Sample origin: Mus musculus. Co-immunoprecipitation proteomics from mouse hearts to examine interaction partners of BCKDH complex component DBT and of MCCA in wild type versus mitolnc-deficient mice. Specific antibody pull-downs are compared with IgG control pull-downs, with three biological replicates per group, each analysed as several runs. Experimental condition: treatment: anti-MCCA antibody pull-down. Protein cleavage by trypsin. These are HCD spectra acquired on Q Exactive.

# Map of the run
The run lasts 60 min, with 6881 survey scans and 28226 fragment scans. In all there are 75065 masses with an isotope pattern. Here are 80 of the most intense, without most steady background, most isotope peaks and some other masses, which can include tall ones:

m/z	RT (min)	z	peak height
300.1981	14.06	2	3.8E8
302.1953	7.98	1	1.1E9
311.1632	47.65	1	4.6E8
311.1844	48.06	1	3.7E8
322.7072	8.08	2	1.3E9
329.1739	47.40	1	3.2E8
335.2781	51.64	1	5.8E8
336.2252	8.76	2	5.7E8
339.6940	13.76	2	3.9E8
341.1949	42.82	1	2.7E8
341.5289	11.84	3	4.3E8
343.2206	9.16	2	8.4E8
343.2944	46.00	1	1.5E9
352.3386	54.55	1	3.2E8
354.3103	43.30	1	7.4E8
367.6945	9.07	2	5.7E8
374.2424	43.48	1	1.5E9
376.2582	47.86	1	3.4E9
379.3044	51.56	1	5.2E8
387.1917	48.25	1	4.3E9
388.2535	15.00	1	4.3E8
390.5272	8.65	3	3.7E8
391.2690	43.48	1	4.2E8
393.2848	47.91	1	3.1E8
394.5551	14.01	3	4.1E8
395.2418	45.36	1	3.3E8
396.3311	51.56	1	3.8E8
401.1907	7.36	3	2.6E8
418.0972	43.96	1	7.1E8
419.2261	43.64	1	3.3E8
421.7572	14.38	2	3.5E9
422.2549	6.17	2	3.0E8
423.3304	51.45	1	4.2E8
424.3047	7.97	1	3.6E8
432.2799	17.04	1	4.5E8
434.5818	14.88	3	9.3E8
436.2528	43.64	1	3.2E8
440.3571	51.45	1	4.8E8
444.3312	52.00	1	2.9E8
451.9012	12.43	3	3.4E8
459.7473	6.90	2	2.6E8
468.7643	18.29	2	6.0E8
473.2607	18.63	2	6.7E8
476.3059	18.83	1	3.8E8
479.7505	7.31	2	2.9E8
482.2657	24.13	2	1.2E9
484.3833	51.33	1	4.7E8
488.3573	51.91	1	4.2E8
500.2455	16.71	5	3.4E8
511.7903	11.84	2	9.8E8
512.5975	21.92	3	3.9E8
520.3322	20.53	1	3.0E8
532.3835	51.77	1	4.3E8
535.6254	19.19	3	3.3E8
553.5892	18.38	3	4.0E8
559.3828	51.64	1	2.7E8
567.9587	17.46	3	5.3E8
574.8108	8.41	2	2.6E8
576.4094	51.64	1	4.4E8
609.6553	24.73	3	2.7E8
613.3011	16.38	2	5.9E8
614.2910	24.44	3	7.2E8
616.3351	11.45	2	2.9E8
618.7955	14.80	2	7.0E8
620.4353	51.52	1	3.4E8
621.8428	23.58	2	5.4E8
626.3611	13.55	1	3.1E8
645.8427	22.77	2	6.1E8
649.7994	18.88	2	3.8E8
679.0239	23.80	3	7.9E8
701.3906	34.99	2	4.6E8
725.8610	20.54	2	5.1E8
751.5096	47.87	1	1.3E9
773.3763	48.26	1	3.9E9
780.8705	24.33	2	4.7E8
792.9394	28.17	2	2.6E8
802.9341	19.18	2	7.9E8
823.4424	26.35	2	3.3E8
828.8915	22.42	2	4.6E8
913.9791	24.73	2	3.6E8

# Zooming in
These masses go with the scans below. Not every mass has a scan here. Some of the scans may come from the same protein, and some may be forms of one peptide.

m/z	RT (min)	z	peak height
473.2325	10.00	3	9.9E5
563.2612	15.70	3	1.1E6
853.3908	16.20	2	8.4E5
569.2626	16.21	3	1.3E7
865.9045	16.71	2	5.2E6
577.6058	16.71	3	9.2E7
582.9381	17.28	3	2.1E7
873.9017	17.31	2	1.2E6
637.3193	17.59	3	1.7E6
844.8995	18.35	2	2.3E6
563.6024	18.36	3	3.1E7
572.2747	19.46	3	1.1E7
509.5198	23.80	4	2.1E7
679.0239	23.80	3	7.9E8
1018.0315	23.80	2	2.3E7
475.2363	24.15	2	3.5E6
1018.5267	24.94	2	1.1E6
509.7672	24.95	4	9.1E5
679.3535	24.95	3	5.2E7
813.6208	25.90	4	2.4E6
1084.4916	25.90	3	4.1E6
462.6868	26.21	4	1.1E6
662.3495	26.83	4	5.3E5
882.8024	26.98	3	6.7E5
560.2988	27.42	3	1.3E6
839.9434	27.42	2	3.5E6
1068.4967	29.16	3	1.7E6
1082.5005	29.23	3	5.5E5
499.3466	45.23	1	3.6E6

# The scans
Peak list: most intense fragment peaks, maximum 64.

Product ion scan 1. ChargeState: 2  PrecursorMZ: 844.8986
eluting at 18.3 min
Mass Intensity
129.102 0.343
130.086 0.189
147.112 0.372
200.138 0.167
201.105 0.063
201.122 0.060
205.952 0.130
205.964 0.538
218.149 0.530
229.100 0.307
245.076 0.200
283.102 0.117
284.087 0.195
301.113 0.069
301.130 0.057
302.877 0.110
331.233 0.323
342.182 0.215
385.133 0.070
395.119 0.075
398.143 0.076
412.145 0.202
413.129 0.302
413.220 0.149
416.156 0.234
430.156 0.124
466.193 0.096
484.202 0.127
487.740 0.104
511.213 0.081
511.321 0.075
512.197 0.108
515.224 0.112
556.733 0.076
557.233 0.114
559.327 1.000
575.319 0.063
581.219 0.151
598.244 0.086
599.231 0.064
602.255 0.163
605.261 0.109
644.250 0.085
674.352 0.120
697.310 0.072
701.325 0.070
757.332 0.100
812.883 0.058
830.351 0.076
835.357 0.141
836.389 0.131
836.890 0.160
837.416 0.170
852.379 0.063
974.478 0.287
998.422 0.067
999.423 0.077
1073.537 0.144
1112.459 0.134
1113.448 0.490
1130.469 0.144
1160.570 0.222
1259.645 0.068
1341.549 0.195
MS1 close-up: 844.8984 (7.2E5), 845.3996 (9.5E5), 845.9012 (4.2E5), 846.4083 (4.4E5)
ID: QGDEVSVHYDPMIAK - very strong
Source protein: Methylcrotonoyl-CoA carboxylase subunit alpha, mitochondrial (Mccc1, Q99MR8)
Peak annotations: 147.112: y1 | 218.149: y2 | 331.233: y3 | 559.327: y5 | 674.352: y6 | 837.416: y7 | 974.478: y8 | 487.740: y8^2 | 1073.537: y9 | 1160.570: y10 | 1259.645: y11 | 301.113: b3 | 430.156: b4 | 852.379: b8 | 1130.469: b10 | 129.102: y1-H2O | 130.086: y1-NH3 | 200.138: y2-H2O | 201.122: y2-NH3 | 283.102: b3-H2O | 284.087: b3-NH3 | 412.145: b4-H2O | 413.129: b4-NH3 | 511.213: b5-H2O | 512.197: b5-NH3 | 598.244: b6-H2O | 599.231: b6-NH3 | 697.310: b7-H2O | 835.357: b8-NH3 | 998.422: b9-NH3 | 1112.459: b10-H2O | 1113.448: b10-NH3 | 556.733: b10-H2O^2 | 557.233: b10-NH3^2 | 605.261: b11-H2O^2 | 1341.549: b12-NH3 | 836.389: parent-NH3^2 | 201.105: PM-CO internal | 229.100: PM internal | 245.076: DE internal | 301.130: HY internal | 342.182: PMI internal | 413.220: PMIA internal | 416.156: HYD internal | 515.224: VHYD internal | 836.890: parent-NH3^2 iso1 | 999.423: b9-NH3 iso1

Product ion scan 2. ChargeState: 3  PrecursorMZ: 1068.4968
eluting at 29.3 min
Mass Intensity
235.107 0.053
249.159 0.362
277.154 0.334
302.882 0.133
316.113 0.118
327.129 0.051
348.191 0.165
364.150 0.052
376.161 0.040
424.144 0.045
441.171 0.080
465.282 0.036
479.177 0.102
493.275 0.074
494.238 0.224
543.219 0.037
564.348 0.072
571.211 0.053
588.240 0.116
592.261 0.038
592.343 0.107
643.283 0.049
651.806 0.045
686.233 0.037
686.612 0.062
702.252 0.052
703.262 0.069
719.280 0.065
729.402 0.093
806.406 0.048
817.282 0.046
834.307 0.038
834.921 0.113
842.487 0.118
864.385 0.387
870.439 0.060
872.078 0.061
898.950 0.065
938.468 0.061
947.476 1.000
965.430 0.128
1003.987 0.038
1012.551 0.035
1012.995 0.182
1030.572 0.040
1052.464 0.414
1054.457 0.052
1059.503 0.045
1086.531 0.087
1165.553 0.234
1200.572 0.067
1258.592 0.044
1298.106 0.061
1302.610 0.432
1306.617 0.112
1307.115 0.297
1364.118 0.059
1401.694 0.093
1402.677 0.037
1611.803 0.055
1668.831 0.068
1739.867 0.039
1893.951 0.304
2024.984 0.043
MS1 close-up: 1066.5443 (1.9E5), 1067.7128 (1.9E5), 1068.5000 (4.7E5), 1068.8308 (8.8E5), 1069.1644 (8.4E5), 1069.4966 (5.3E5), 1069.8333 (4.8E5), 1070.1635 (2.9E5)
ID: IYAEDPDNNFMPGAGPLVHLSTPSADMSTR - very strong
Source protein: Methylcrotonoyl-CoA carboxylase subunit alpha, mitochondrial (Mccc1, Q99MR8)
Peak annotations: 494.238: y4 | 864.385: y8 | 965.430: y9 | 1052.464: y10 | 1165.553: y11 | 1302.610: y12 | 651.806: y12^2 | 1611.803: y15 | 806.406: y15^2 | 1668.831: y16 | 834.921: y16^2 | 1739.867: y17 | 870.439: y17^2 | 898.950: y18^2 | 1893.951: y19 | 947.476: y19^2 | 2024.984: y20 | 1012.995: y20^2 | 1086.531: y21^2 | 1200.572: y23^2 | 1306.617: y25^2 | 1364.118: y26^2 | 277.154: b2 | 348.191: b3 | 592.261: b5 | 1298.106: b25^2 | 938.468: y19-H2O^2 | 1003.987: y20-H2O^2 | 249.159: a2 | 235.107: YA internal | 316.113: AED internal | 327.129: PDN internal | 364.150: YAE internal | 376.161: NNF internal | 441.171: PDNN internal | 479.177: YAED internal | 493.275: PGAGPL internal | 588.240: PDNNF internal | 719.280: PDNNFM internal | 1307.115: y25^2 iso1

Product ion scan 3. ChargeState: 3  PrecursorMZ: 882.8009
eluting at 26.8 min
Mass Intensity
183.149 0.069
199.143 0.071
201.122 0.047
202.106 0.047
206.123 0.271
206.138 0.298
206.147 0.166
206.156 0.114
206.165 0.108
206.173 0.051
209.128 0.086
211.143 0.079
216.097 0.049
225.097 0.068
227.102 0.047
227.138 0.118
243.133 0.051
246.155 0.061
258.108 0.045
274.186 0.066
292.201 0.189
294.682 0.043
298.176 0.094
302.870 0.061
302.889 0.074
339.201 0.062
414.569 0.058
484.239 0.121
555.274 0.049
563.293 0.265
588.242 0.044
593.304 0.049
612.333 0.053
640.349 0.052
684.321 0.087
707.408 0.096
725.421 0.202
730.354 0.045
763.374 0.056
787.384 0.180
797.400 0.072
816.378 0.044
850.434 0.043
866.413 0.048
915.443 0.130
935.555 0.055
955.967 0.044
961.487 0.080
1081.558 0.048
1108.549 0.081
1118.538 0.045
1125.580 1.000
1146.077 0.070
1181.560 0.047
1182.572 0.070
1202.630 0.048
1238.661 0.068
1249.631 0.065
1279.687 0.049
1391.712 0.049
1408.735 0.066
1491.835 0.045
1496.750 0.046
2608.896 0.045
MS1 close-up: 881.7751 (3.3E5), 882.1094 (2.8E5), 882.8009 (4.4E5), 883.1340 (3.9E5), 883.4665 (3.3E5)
ID: [Acetyl]-IAAGEKIPLSQEEIPLQGHAFEAR - strong
Source protein: Methylcrotonoyl-CoA carboxylase subunit alpha, mitochondrial (Mccc1, Q99MR8)
Peak annotations: 246.155: y2 | 593.304: y5 | 787.384: y7 | 915.443: y8 | 1125.580: y10 | 563.293: y10^2 | 1238.661: y11 | 1496.750: y13 | 961.487: y17^2 | 227.138: b2 | 298.176: b3 | 484.239: b5 | 612.333: b6 | 725.421: b7 | 935.555: b9 | 1279.687: b12 | 640.349: b12^2 | 1408.735: b13 | 1108.549: y10-NH3 | 209.128: b2-H2O | 707.408: b7-H2O | 1391.712: b13-NH3 | 199.143: a2 | 183.149: IP-CO internal | 201.122: LS internal | 211.143: IP internal | 216.097: SQ internal | 243.133: EI internal | 258.108: QE internal | 339.201: PLQ internal | 555.274: PLSQE internal | 684.321: PLSQEE internal

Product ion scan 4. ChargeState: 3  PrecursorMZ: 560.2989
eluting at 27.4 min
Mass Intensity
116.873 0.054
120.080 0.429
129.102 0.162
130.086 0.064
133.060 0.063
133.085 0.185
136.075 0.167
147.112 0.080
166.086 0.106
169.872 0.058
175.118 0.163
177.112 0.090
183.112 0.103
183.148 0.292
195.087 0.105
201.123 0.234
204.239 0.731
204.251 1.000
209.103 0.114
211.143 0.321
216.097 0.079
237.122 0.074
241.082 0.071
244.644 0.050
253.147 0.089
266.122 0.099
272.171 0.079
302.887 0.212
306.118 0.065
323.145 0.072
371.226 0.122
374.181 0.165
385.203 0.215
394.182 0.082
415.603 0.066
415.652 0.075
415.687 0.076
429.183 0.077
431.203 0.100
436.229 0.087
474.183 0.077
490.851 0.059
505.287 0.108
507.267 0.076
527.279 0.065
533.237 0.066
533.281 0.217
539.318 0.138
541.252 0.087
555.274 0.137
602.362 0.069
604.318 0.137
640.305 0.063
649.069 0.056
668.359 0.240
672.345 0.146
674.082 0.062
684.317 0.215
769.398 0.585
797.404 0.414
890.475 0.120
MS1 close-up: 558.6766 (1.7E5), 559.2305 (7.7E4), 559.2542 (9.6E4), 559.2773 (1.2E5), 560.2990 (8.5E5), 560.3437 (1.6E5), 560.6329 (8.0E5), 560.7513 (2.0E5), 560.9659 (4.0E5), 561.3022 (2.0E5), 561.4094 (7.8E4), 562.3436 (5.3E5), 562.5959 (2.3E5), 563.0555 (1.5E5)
ID: IPLSQEEIPLQGHAF - very strong
Source protein: Methylcrotonoyl-CoA carboxylase subunit alpha, mitochondrial (Mccc1, Q99MR8)
Peak annotations: 166.086: y1 | 237.122: y2 | 374.181: y3 | 431.203: y4 | 672.345: y6 | 769.398: y7 | 385.203: y7^2 | 211.143: b2 | 539.318: b5 | 668.359: b6 | 797.404: b7 | 183.148: a2 | 266.122: GHA internal | 323.145: QGH internal | 394.182: QGHA internal | 436.229: LQGH internal | 474.183: SQEE internal | 533.281: PLQGH internal | 555.274: PLSQE internal | 604.318: PLQGHA internal | 684.317: PLSQEE internal | 120.080: immonium F

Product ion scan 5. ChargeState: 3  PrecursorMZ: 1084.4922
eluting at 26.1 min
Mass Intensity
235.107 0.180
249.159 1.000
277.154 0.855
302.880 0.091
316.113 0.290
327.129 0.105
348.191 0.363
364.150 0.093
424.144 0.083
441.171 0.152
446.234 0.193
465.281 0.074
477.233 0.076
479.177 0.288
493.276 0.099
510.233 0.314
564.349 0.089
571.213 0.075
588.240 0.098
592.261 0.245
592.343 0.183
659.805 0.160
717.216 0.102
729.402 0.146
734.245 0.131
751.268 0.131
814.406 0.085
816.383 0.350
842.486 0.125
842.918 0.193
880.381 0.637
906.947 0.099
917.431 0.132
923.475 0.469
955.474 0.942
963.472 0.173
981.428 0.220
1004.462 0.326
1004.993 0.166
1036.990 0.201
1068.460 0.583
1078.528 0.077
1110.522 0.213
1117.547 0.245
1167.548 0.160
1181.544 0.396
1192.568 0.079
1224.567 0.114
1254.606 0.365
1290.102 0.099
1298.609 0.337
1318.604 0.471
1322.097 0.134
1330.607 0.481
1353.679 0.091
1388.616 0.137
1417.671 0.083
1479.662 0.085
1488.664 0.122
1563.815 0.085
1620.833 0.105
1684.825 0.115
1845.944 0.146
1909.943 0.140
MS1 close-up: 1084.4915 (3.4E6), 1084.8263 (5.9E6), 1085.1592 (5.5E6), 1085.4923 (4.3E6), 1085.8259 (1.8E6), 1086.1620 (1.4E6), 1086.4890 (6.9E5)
Compared with scan 2, this peptide measures about 47.99 Da heavier. Shared peaks include scan 2's b2, b3 and b5. Moved by the same mass, divided by the ion's charge: scan 2's y20^2 to 1036.990, y21^2 to 1110.522, y23^2 to 1224.567, y25^2 to 1330.607.
ID: IYAEDPDNNFM[Dioxidation]PGAGPLVHLSTPSADM[Oxidation]STR - strong
Source protein: Methylcrotonoyl-CoA carboxylase subunit alpha, mitochondrial (Mccc1, Q99MR8)
Peak annotations: 510.233: y4 | 880.381: y8 | 981.428: y9 | 1068.460: y10 | 1181.544: y11 | 1318.604: y12 | 659.805: y12^2 | 1417.671: y13 | 814.406: y15^2 | 1684.825: y16 | 842.918: y16^2 | 906.947: y18^2 | 1909.943: y19 | 955.474: y19^2 | 1036.990: y20^2 | 1110.522: y21^2 | 1167.548: y22^2 | 1224.567: y23^2 | 1330.607: y25^2 | 277.154: b2 | 348.191: b3 | 477.233: b4 | 592.261: b5 | 1488.664: b28^2 | 446.234: y4-CH4SO | 816.383: y8-CH4SO | 917.431: y9-CH4SO | 1004.462: y10-CH4SO | 1117.547: y11-CH4SO | 1254.606: y12-CH4SO | 1353.679: y13-CH4SO | 1563.815: y15-CH4SO | 1620.833: y16-CH4SO | 1845.944: y19-CH4SO | 923.475: y19-CH4SO^2 | 1004.993: y20-CH4SO^2 | 1078.528: y21-CH4SO^2 | 1192.568: y23-CH4SO^2 | 1298.609: y25-CH4SO^2 | 1322.097: y25-NH3^2 | 249.159: a2 | 235.107: YA internal | 316.113: AED internal | 327.129: PDN internal | 364.150: YAE internal | 441.171: PDNN internal | 479.177: YAED internal | 493.276: PGAGPL internal | 588.240: PDNNF internal | 751.268: PDNNFM[Dioxidation] internal

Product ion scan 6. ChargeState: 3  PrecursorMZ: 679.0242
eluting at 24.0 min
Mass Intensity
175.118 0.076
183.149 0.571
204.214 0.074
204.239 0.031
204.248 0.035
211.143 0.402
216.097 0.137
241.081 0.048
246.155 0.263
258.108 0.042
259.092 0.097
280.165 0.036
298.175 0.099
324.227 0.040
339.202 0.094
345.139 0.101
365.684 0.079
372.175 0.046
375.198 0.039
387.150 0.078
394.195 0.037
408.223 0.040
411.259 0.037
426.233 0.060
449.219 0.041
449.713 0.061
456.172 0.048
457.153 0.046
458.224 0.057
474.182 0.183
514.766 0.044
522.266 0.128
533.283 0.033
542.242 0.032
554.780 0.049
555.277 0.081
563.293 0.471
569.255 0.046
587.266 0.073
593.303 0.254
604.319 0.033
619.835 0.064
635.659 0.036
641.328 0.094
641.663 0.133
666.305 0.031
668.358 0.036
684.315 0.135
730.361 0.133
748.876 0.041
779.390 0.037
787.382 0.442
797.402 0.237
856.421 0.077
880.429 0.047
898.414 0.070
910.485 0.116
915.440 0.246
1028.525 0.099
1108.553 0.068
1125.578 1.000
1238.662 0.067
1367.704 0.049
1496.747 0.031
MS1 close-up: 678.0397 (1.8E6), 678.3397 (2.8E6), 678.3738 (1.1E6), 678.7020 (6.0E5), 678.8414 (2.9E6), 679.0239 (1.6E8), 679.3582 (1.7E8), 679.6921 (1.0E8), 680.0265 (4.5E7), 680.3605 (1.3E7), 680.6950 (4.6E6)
Compared with scan 4, the neutral mass is about 356.18 Da heavier. The peaks in common include scan 4's b2, b6 and b7. Moved by the same mass: scan 4's y1 to 522.266 (y4 here), y2 to 593.303 (y5 here), y3 to 730.361 (y6 here), y4 to 787.382 (y7 here), y6 to 1028.525 (y9 here).
ID: IPLSQEEIPLQGHAFEAR - very strong
Source protein: Methylcrotonoyl-CoA carboxylase subunit alpha, mitochondrial (Mccc1, Q99MR8)
Peak annotations: 175.118: y1 | 246.155: y2 | 375.198: y3 | 522.266: y4 | 593.303: y5 | 730.361: y6 | 365.684: y6^2 | 787.382: y7 | 394.195: y7^2 | 915.440: y8 | 458.224: y8^2 | 1028.525: y9 | 514.766: y9^2 | 1125.578: y10 | 563.293: y10^2 | 1238.662: y11 | 619.835: y11^2 | 1367.704: y12 | 1496.747: y13 | 748.876: y13^2 | 856.421: y15^2 | 641.328: y17^3 | 211.143: b2 | 324.227: b3 | 411.259: b4 | 668.358: b6 | 797.402: b7 | 910.485: b8 | 898.414: y8-NH3 | 449.219: y8-H2O^2 | 449.713: y8-NH3^2 | 1108.553: y10-NH3 | 554.780: y10-NH3^2 | 779.390: b7-H2O | 183.149: a2 | 216.097: SQ internal | 241.081: EE-H2O internal | 258.108: QE internal | 259.092: EE internal | 280.165: PLS-H2O internal | 298.175: PLS internal | 339.202: PLQ internal | 345.139: SQE internal | 372.175: EEI internal | 387.150: QEE internal | 426.233: PLSQ internal | 474.182: SQEE internal | 533.283: PLQGH internal | 555.277: PLSQE internal | 604.319: PLQGHA internal | 684.315: PLSQEE internal | 641.663: y17^3 iso1

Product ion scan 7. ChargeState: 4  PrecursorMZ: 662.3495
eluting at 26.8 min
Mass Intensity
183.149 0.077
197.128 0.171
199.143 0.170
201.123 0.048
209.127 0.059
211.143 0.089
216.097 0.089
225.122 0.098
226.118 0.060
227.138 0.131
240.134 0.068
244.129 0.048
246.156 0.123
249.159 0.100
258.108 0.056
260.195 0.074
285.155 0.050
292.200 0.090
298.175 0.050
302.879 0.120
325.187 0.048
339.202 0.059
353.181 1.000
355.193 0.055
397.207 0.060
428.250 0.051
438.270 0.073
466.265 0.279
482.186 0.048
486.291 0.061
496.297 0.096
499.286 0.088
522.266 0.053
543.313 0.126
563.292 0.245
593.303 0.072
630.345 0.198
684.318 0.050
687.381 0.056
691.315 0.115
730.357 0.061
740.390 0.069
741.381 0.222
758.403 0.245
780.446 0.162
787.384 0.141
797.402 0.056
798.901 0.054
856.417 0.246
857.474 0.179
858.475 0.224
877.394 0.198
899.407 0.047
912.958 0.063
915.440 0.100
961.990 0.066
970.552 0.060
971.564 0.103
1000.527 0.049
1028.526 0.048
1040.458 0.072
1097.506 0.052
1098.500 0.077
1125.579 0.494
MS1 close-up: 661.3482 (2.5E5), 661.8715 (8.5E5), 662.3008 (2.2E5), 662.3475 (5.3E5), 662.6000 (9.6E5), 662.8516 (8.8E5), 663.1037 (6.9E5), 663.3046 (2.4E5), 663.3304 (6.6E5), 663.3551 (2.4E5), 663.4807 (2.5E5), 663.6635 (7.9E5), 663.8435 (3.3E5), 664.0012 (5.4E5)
Same neutral mass as scan 3, at another charge and at about the same time. The peaks in common include that scan's b2, b3, y2, y5, y7, y8, y10 and y10^2.
ID: [Acetyl]-IAAGEKIPLSQEEIPLQGHAFEAR - strong
Source protein: Methylcrotonoyl-CoA carboxylase subunit alpha, mitochondrial (Mccc1, Q99MR8)
Peak annotations: 246.156: y2 | 522.266: y4 | 593.303: y5 | 730.357: y6 | 787.384: y7 | 915.440: y8 | 1028.526: y9 | 1125.579: y10 | 563.292: y10^2 | 856.417: y15^2 | 912.958: y16^2 | 227.138: b2 | 298.175: b3 | 355.193: b4 | 209.127: b2-H2O | 857.474: b16-H2O^2 | 199.143: a2 | 258.108: AGE internal | 339.202: PLQ internal | 428.250: GEKI internal | 684.318: PLSQEE internal

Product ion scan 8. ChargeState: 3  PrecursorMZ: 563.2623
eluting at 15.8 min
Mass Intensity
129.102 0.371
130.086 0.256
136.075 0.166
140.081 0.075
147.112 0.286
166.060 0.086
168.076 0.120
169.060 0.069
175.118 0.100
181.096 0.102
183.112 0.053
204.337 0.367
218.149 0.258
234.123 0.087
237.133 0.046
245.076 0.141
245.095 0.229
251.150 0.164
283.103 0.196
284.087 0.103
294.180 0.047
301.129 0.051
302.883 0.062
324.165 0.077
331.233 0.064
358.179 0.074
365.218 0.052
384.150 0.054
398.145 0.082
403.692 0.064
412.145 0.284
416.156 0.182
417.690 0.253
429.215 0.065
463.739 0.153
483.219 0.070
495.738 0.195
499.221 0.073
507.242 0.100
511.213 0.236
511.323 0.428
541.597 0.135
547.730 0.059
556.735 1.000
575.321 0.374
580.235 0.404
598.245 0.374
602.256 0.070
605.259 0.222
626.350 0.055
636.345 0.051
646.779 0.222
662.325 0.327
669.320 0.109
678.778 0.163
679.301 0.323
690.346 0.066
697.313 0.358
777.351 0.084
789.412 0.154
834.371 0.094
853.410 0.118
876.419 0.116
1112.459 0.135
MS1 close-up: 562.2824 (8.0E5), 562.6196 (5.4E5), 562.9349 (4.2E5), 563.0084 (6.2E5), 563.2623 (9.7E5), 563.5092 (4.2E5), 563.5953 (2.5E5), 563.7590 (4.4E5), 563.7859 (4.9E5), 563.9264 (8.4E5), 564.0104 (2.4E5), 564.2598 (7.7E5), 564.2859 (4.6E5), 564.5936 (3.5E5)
Compared with scan 1, the neutral mass is about 1.02 Da lighter. Recurring here: that scan's y1, y2 and y3.
ID: [Gln->pyro-Glu]-QGDEVSVHYDPM[Oxidation]IAK - strong
Source protein: Methylcrotonoyl-CoA carboxylase subunit alpha, mitochondrial (Mccc1, Q99MR8)
Peak annotations: 147.112: y1 | 218.149: y2 | 331.233: y3 | 575.321: y5 | 690.346: y6 | 853.410: y7 | 495.738: y8^2 | 507.242: y13^3 | 169.060: b2 | 284.087: b3 | 129.102: y1-H2O | 130.086: y1-NH3 | 511.323: y5-CH4SO | 626.350: y6-CH4SO | 789.412: y7-CH4SO | 463.739: y8-CH4SO^2 | 136.075: immonium Y

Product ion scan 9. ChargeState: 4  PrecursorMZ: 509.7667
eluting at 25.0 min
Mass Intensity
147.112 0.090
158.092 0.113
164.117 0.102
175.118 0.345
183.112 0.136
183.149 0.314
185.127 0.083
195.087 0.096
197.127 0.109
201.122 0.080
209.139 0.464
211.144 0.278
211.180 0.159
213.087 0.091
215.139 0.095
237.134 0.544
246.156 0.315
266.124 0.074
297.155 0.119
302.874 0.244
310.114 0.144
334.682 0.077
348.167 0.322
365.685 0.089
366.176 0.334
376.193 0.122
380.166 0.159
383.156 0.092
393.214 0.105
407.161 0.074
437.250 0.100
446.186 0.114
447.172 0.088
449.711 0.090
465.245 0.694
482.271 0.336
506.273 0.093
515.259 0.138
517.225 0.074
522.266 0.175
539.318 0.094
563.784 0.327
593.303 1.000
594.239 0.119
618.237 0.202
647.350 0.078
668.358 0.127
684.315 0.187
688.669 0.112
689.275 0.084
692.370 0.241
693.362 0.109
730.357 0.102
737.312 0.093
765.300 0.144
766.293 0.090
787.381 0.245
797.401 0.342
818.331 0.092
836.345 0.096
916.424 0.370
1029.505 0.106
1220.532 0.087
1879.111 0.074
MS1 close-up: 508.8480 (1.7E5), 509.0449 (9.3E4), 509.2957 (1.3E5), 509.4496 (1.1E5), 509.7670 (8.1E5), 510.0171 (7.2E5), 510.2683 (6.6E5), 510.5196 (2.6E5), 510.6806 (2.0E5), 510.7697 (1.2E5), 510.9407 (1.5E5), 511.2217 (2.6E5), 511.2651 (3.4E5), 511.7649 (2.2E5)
Compared with scan 6, the neutral mass is about 0.99 Da heavier. Shared peaks include scan 6's b7, y1, y2, y4, y5, y6, y6^2 and y7. Shifted by that mass, divided by the ion's charge: scan 6's y8 to 916.424, y9 to 1029.505, y9^2 to 515.259, y10^2 to 563.784.
ID: IPLSQEEIPLQ[Deamidated]GHAFEAR - very strong
Source protein: Methylcrotonoyl-CoA carboxylase subunit alpha, mitochondrial (Mccc1, Q99MR8)
Peak annotations: 175.118: y1 | 246.156: y2 | 522.266: y4 | 593.303: y5 | 297.155: y5^2 | 730.357: y6 | 365.685: y6^2 | 787.381: y7 | 916.424: y8 | 1029.505: y9 | 515.259: y9^2 | 563.784: y10^2 | 376.193: y10^3 | 211.144: b2 | 539.318: b5 | 668.358: b6 | 797.401: b7 | 158.092: y1-NH3 | 449.711: y8-H2O^2 | 183.149: a2 | 183.112: LS-H2O internal | 195.087: GH internal | 201.122: LS internal | 266.124: GHA internal | 684.315: PLSQEE internal

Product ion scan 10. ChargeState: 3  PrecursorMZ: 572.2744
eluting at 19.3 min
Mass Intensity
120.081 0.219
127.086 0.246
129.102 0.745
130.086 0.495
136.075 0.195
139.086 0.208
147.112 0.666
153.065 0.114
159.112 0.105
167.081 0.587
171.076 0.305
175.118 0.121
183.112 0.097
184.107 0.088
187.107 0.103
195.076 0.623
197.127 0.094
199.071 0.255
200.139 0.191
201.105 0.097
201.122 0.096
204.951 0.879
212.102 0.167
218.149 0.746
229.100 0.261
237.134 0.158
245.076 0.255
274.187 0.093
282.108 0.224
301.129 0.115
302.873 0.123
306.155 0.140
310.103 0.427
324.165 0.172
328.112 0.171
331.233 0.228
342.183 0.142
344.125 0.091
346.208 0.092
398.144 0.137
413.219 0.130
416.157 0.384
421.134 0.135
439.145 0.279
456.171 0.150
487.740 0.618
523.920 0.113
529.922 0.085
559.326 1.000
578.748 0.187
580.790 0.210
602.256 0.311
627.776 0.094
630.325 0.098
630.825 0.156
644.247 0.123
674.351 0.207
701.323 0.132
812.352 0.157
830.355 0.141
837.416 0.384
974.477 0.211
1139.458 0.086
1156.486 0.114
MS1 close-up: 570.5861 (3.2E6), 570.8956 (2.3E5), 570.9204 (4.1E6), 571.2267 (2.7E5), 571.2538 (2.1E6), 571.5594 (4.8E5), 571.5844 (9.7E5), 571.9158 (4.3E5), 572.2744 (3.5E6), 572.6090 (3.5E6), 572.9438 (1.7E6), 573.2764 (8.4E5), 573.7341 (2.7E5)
Relative to scan 1, this peptide measures about 26.02 Da heavier. Shared peaks include that scan's y1, y2, y3, y5, y6, y7, y8 and y8^2. Moved by the same mass: that scan's b4 to 456.171, b10 to 1156.486.
ID: [Delta:H(2)C(2)]-QGDEVSVHYDPMIAK - weak
Source protein: Methylcrotonoyl-CoA carboxylase subunit alpha, mitochondrial (Mccc1, Q99MR8), if the peptide is right
Peak annotations: 147.112: y1 | 218.149: y2 | 331.233: y3 | 559.326: y5 | 674.351: y6 | 837.416: y7 | 974.477: y8 | 487.740: y8^2 | 580.790: y10^2 | 630.325: y11^2 | 212.102: b2 | 456.171: b4 | 1156.486: b10 | 578.748: b10^2 | 129.102: y1-H2O | 130.086: y1-NH3 | 200.139: y2-H2O | 201.122: y2-NH3 | 195.076: b2-NH3 | 310.103: b3-NH3 | 439.145: b4-NH3 | 1139.458: b10-NH3 | 127.086: a1 | 184.107: a2 | 159.112: VS-CO internal | 187.107: VS internal | 201.105: PM-CO internal | 229.100: PM internal | 237.134: VH internal | 245.076: DE internal | 301.129: HY internal | 306.155: SVH-H2O internal | 324.165: SVH internal | 342.183: PMI internal | 344.125: DPM internal | 413.219: PMIA internal | 416.157: HYD internal | 136.075: immonium Y

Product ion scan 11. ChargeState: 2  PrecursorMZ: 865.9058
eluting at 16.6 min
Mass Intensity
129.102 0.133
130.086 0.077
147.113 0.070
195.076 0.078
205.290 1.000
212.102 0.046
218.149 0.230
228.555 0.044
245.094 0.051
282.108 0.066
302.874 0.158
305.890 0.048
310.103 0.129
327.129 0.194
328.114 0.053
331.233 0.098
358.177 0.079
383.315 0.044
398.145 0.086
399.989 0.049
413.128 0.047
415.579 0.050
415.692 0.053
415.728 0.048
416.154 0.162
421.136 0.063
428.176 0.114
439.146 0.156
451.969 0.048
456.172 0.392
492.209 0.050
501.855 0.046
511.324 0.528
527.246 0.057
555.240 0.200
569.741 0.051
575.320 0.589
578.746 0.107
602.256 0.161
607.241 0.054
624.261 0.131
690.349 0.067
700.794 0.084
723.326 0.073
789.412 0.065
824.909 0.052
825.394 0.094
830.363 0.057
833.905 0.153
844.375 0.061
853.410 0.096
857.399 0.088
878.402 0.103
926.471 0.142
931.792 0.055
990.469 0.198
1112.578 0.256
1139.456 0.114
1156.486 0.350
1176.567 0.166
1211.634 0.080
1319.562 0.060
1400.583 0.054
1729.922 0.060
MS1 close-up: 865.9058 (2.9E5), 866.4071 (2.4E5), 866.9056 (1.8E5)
Relative to scan 1, this peptide measures about 42.01 Da heavier. Recurring here: scan 1's y1, y2 and y3.
ID: [Delta:H(2)C(2)]-QGDEVSVHYDPM[Oxidation]IAK - strong
Source protein: Methylcrotonoyl-CoA carboxylase subunit alpha, mitochondrial (Mccc1, Q99MR8)
Peak annotations: 147.113: y1 | 218.149: y2 | 331.233: y3 | 575.320: y5 | 690.349: y6 | 853.410: y7 | 990.469: y8 | 1176.567: y10 | 212.102: b2 | 327.129: b3 | 456.172: b4 | 555.240: b5 | 878.402: b8 | 1156.486: b10 | 578.746: b10^2 | 1400.583: b12 | 700.794: b12^2 | 129.102: y1-H2O | 130.086: y1-NH3 | 511.324: y5-CH4SO | 789.412: y7-CH4SO | 926.471: y8-CH4SO | 1112.578: y10-CH4SO | 1211.634: y11-CH4SO | 195.076: b2-NH3 | 310.103: b3-NH3 | 439.146: b4-NH3 | 624.261: b6-H2O | 723.326: b7-H2O | 1139.456: b10-NH3 | 569.741: b10-H2O^2 | 428.176: a4 | 527.246: a5 | 833.905: parent-CH4SO^2 | 857.399: parent-NH3^2 | 245.094: PM[Oxidation] internal | 358.177: PM[Oxidation]I internal | 416.154: HYD internal

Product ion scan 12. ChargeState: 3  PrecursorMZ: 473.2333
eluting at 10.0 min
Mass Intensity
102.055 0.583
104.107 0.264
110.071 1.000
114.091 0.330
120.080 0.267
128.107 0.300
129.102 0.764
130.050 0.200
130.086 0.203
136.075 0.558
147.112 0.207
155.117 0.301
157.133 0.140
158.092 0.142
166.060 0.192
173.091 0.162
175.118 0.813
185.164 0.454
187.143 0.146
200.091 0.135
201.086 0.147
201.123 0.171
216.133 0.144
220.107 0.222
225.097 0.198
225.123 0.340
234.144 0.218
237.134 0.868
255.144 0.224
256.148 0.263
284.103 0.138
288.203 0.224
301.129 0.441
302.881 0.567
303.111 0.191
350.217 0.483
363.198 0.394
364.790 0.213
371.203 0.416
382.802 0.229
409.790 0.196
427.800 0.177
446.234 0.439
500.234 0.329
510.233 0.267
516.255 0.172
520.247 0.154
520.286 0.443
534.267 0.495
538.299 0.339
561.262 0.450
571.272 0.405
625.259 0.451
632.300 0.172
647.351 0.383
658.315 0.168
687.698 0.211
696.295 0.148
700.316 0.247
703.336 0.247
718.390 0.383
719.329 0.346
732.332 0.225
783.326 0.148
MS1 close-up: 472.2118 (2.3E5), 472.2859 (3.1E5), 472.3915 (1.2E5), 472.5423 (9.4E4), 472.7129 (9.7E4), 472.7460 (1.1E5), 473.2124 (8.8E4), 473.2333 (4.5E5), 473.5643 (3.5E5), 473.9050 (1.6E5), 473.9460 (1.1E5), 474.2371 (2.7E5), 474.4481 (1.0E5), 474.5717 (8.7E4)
ID: VHLSTPSADM[Oxidation]STR - strong
Source protein: Methylcrotonoyl-CoA carboxylase subunit alpha, mitochondrial (Mccc1, Q99MR8)
Peak annotations: 175.118: y1 | 363.198: y3 | 510.233: y4 | 625.259: y5 | 696.295: y6 | 783.326: y7 | 237.134: b2 | 350.217: b3 | 538.299: b5 | 158.092: y1-NH3 | 446.234: y4-CH4SO | 561.262: y5-CH4SO | 632.300: y6-CH4SO | 719.329: y7-CH4SO | 520.286: b5-H2O | 110.071: immonium H

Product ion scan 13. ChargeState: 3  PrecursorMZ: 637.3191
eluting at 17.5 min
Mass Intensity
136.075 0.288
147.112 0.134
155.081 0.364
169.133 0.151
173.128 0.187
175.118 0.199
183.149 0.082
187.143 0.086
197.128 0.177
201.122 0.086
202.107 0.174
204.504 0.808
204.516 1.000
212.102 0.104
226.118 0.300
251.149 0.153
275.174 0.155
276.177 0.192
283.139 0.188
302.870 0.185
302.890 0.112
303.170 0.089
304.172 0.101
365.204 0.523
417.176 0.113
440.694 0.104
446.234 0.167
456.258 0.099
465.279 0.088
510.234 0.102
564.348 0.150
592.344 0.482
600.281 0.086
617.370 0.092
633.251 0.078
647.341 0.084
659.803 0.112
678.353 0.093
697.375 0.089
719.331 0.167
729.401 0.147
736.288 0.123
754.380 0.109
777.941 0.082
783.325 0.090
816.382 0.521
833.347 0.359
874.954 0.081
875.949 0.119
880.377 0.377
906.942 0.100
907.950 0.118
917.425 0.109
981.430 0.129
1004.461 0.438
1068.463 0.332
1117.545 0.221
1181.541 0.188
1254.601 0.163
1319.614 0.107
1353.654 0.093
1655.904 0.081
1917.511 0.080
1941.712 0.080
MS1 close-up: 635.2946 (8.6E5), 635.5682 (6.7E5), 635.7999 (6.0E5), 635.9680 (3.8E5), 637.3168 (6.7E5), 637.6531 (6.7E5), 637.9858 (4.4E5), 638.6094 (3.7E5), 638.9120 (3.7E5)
Against scan 12, the neutral mass is about 492.26 Da heavier. The peaks in common include scan 12's y1, y4 and y7. Moved by the same mass: scan 12's b2 to 729.401 (b8 here).
ID: PGAGPLVHLSTPSADM[Oxidation]STR - very strong
Source protein: Methylcrotonoyl-CoA carboxylase subunit alpha, mitochondrial (Mccc1, Q99MR8)
Peak annotations: 175.118: y1 | 510.234: y4 | 783.325: y7 | 880.377: y8 | 440.694: y8^2 | 981.430: y9 | 1068.463: y10 | 1181.541: y11 | 659.803: y12^2 | 906.942: y18^2 | 155.081: b2 | 226.118: b3 | 283.139: b4 | 592.344: b7 | 729.401: b8 | 365.204: b8^2 | 446.234: y4-CH4SO | 719.331: y7-CH4SO | 816.382: y8-CH4SO | 917.425: y9-CH4SO | 1004.461: y10-CH4SO | 1117.545: y11-CH4SO | 1254.601: y12-CH4SO | 456.258: b10-H2O^2 | 564.348: a7

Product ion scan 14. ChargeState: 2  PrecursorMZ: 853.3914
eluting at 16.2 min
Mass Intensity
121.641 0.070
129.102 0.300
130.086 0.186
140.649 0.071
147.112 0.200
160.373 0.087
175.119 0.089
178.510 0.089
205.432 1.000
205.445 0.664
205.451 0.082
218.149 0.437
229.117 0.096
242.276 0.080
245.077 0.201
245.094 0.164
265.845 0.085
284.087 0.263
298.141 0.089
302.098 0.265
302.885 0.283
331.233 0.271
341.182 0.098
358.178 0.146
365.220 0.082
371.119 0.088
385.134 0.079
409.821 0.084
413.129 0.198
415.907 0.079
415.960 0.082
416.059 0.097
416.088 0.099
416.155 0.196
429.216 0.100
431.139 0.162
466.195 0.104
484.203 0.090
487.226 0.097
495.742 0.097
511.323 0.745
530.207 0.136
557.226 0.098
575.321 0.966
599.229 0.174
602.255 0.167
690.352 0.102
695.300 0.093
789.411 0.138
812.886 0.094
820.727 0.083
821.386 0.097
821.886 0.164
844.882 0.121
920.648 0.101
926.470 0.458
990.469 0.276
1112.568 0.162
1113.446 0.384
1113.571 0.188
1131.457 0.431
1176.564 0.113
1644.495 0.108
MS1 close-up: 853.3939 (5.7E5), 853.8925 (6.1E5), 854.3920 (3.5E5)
Relative to scan 1, the neutral mass is about 16.99 Da heavier. The peaks in common include that scan's y1, y2 and y3.
ID: Q[Deamidated]GDEVSVHYDPM[Oxidation]IAK - strong
Source protein: Methylcrotonoyl-CoA carboxylase subunit alpha, mitochondrial (Mccc1, Q99MR8)
Peak annotations: 147.112: y1 | 218.149: y2 | 331.233: y3 | 575.321: y5 | 690.352: y6 | 990.469: y8 | 495.742: y8^2 | 1176.564: y10 | 302.098: b3 | 431.139: b4 | 530.207: b5 | 1131.457: b10 | 129.102: y1-H2O | 130.086: y1-NH3 | 511.323: y5-CH4SO | 789.411: y7-CH4SO | 926.470: y8-CH4SO | 487.226: y8-NH3^2 | 1112.568: y10-CH4SO | 284.087: b3-H2O | 413.129: b4-H2O | 599.229: b6-H2O | 1113.446: b10-H2O | 557.226: b10-H2O^2 | 821.386: parent-CH4SO^2 | 844.882: parent-NH3^2 | 358.178: PM[Oxidation]I internal | 416.155: HYD internal | 429.216: PM[Oxidation]IA internal | 821.886: parent-CH4SO^2 iso1 | 1113.571: y10-CH4SO iso1

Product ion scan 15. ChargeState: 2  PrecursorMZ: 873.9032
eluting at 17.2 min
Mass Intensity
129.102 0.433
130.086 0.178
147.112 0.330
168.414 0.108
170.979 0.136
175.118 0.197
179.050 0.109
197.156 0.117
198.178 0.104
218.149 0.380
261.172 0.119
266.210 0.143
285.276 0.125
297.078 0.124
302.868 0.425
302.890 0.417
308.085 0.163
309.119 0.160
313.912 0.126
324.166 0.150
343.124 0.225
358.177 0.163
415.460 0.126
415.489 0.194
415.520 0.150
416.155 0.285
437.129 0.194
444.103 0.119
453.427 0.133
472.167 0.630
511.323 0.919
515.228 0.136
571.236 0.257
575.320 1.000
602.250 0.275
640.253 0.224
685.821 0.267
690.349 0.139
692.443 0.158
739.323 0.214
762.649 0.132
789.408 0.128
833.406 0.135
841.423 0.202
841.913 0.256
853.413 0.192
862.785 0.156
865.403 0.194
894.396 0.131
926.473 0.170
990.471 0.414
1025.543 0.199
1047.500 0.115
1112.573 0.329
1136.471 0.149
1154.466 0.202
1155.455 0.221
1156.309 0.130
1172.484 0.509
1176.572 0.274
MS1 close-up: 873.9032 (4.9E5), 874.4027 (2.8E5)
Compared with scan 11, this peptide measures about 15.99 Da heavier. Recurring here: scan 11's y1, y2, y5, y6, y7, y8 and y10. Moved by the same mass: scan 11's b3 to 343.124, b4 to 472.167, b5 to 571.236, b8 to 894.396, b10 to 1172.484.
ID: [Acetyl]-QGDEVSVHYDPM[Oxidation]IAK - strong
Source protein: Methylcrotonoyl-CoA carboxylase subunit alpha, mitochondrial (Mccc1, Q99MR8)
Peak annotations: 147.112: y1 | 218.149: y2 | 575.320: y5 | 690.349: y6 | 853.413: y7 | 990.471: y8 | 1176.572: y10 | 343.124: b3 | 472.167: b4 | 571.236: b5 | 894.396: b8 | 1172.484: b10 | 129.102: y1-H2O | 130.086: y1-NH3 | 511.323: y5-CH4SO | 789.408: y7-CH4SO | 926.473: y8-CH4SO | 1025.543: y9-CH4SO | 1112.573: y10-CH4SO | 640.253: b6-H2O | 739.323: b7-H2O | 1154.466: b10-H2O | 1155.455: b10-NH3 | 324.166: SVH internal | 358.177: PM[Oxidation]I internal | 416.155: HYD internal | 515.228: VHYD internal

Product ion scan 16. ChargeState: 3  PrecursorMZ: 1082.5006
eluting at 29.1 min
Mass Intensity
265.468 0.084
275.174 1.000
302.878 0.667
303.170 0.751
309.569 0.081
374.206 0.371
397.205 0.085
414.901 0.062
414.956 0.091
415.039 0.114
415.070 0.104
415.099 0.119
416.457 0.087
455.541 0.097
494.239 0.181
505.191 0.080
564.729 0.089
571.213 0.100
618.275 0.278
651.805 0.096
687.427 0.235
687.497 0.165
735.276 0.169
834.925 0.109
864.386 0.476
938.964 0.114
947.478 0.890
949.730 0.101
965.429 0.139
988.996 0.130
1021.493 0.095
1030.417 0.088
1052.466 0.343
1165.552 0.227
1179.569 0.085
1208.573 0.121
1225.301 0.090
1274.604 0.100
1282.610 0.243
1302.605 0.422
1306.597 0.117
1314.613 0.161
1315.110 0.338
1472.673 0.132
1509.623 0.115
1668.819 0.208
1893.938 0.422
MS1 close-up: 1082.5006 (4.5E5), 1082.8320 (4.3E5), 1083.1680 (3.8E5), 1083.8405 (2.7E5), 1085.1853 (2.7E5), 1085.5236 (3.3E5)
ID: [Delta:H(2)C(2)]-IYAEDPDNNFM[Oxidation]PGAGPLVHLSTPSADMSTR - weak
Source protein: Methylcrotonoyl-CoA carboxylase subunit alpha, mitochondrial (Mccc1, Q99MR8), if the peptide is right
Peak annotations: 494.239: y4 | 864.386: y8 | 965.429: y9 | 1052.466: y10 | 1165.552: y11 | 1302.605: y12 | 651.805: y12^2 | 1668.819: y16 | 834.925: y16^2 | 1893.938: y19 | 947.478: y19^2 | 1208.573: y23^2 | 1314.613: y25^2 | 303.170: b2 | 374.206: b3 | 618.275: b5 | 938.964: y19-NH3^2 | 1282.610: y25-CH4SO^2 | 1274.604: b24-H2O^2 | 275.174: a2 | 735.276: PDNNFM[Oxidation] internal | 1315.110: y25^2 iso1

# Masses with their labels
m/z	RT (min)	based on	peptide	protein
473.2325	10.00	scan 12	VHLSTPSADM[Oxidation]STR	Mccc1
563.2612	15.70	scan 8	[Gln->pyro-Glu]-QGDEVSVHYDPM[Oxidation]IAK	Mccc1
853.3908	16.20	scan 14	Q[Deamidated]GDEVSVHYDPM[Oxidation]IAK	Mccc1
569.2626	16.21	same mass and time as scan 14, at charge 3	Q[Deamidated]GDEVSVHYDPM[Oxidation]IAK	Mccc1
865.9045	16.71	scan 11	[Delta:H(2)C(2)]-QGDEVSVHYDPM[Oxidation]IAK	Mccc1
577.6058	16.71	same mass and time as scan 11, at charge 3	[Delta:H(2)C(2)]-QGDEVSVHYDPM[Oxidation]IAK	Mccc1
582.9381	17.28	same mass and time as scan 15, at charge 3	[Acetyl]-QGDEVSVHYDPM[Oxidation]IAK	Mccc1
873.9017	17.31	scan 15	[Acetyl]-QGDEVSVHYDPM[Oxidation]IAK	Mccc1
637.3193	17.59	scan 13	PGAGPLVHLSTPSADM[Oxidation]STR	Mccc1
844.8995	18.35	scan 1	QGDEVSVHYDPMIAK	Mccc1
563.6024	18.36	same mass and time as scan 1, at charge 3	QGDEVSVHYDPMIAK	Mccc1
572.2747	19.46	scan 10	[Delta:H(2)C(2)]-QGDEVSVHYDPMIAK (uncertain)	Mccc1, if the peptide is right
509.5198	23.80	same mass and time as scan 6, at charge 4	IPLSQEEIPLQGHAFEAR	Mccc1
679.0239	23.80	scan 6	IPLSQEEIPLQGHAFEAR	Mccc1
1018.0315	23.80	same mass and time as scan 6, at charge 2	IPLSQEEIPLQGHAFEAR	Mccc1
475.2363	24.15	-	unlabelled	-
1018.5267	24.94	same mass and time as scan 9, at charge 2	IPLSQEEIPLQ[Deamidated]GHAFEAR	Mccc1
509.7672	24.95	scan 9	IPLSQEEIPLQ[Deamidated]GHAFEAR	Mccc1
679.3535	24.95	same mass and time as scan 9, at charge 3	IPLSQEEIPLQ[Deamidated]GHAFEAR	Mccc1
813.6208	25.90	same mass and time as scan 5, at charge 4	IYAEDPDNNFM[Dioxidation]PGAGPLVHLSTPSADM[Oxidation]STR	Mccc1
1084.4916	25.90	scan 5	IYAEDPDNNFM[Dioxidation]PGAGPLVHLSTPSADM[Oxidation]STR	Mccc1
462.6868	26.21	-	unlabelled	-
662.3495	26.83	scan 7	[Acetyl]-IAAGEKIPLSQEEIPLQGHAFEAR	Mccc1
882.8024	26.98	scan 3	[Acetyl]-IAAGEKIPLSQEEIPLQGHAFEAR	Mccc1
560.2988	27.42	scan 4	IPLSQEEIPLQGHAF	Mccc1
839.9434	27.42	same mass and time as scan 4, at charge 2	IPLSQEEIPLQGHAF	Mccc1
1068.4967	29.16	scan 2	IYAEDPDNNFMPGAGPLVHLSTPSADMSTR	Mccc1
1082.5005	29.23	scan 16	[Delta:H(2)C(2)]-IYAEDPDNNFM[Oxidation]PGAGPLVHLSTPSADMSTR (only a guess)	Mccc1, if the peptide is right
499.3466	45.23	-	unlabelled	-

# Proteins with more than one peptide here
- Scans 1, 2, 3, 4, 5, 6, 7, 8, 9, 11, 12, 13, 14 and 15: 7 peptides of Methylcrotonoyl-CoA carboxylase subunit alpha, mitochondrial (Mccc1, Q99MR8). These scans cover residues 358-411 and 418-432 of its 717 residues. Scans 10 and 16 may belong here too.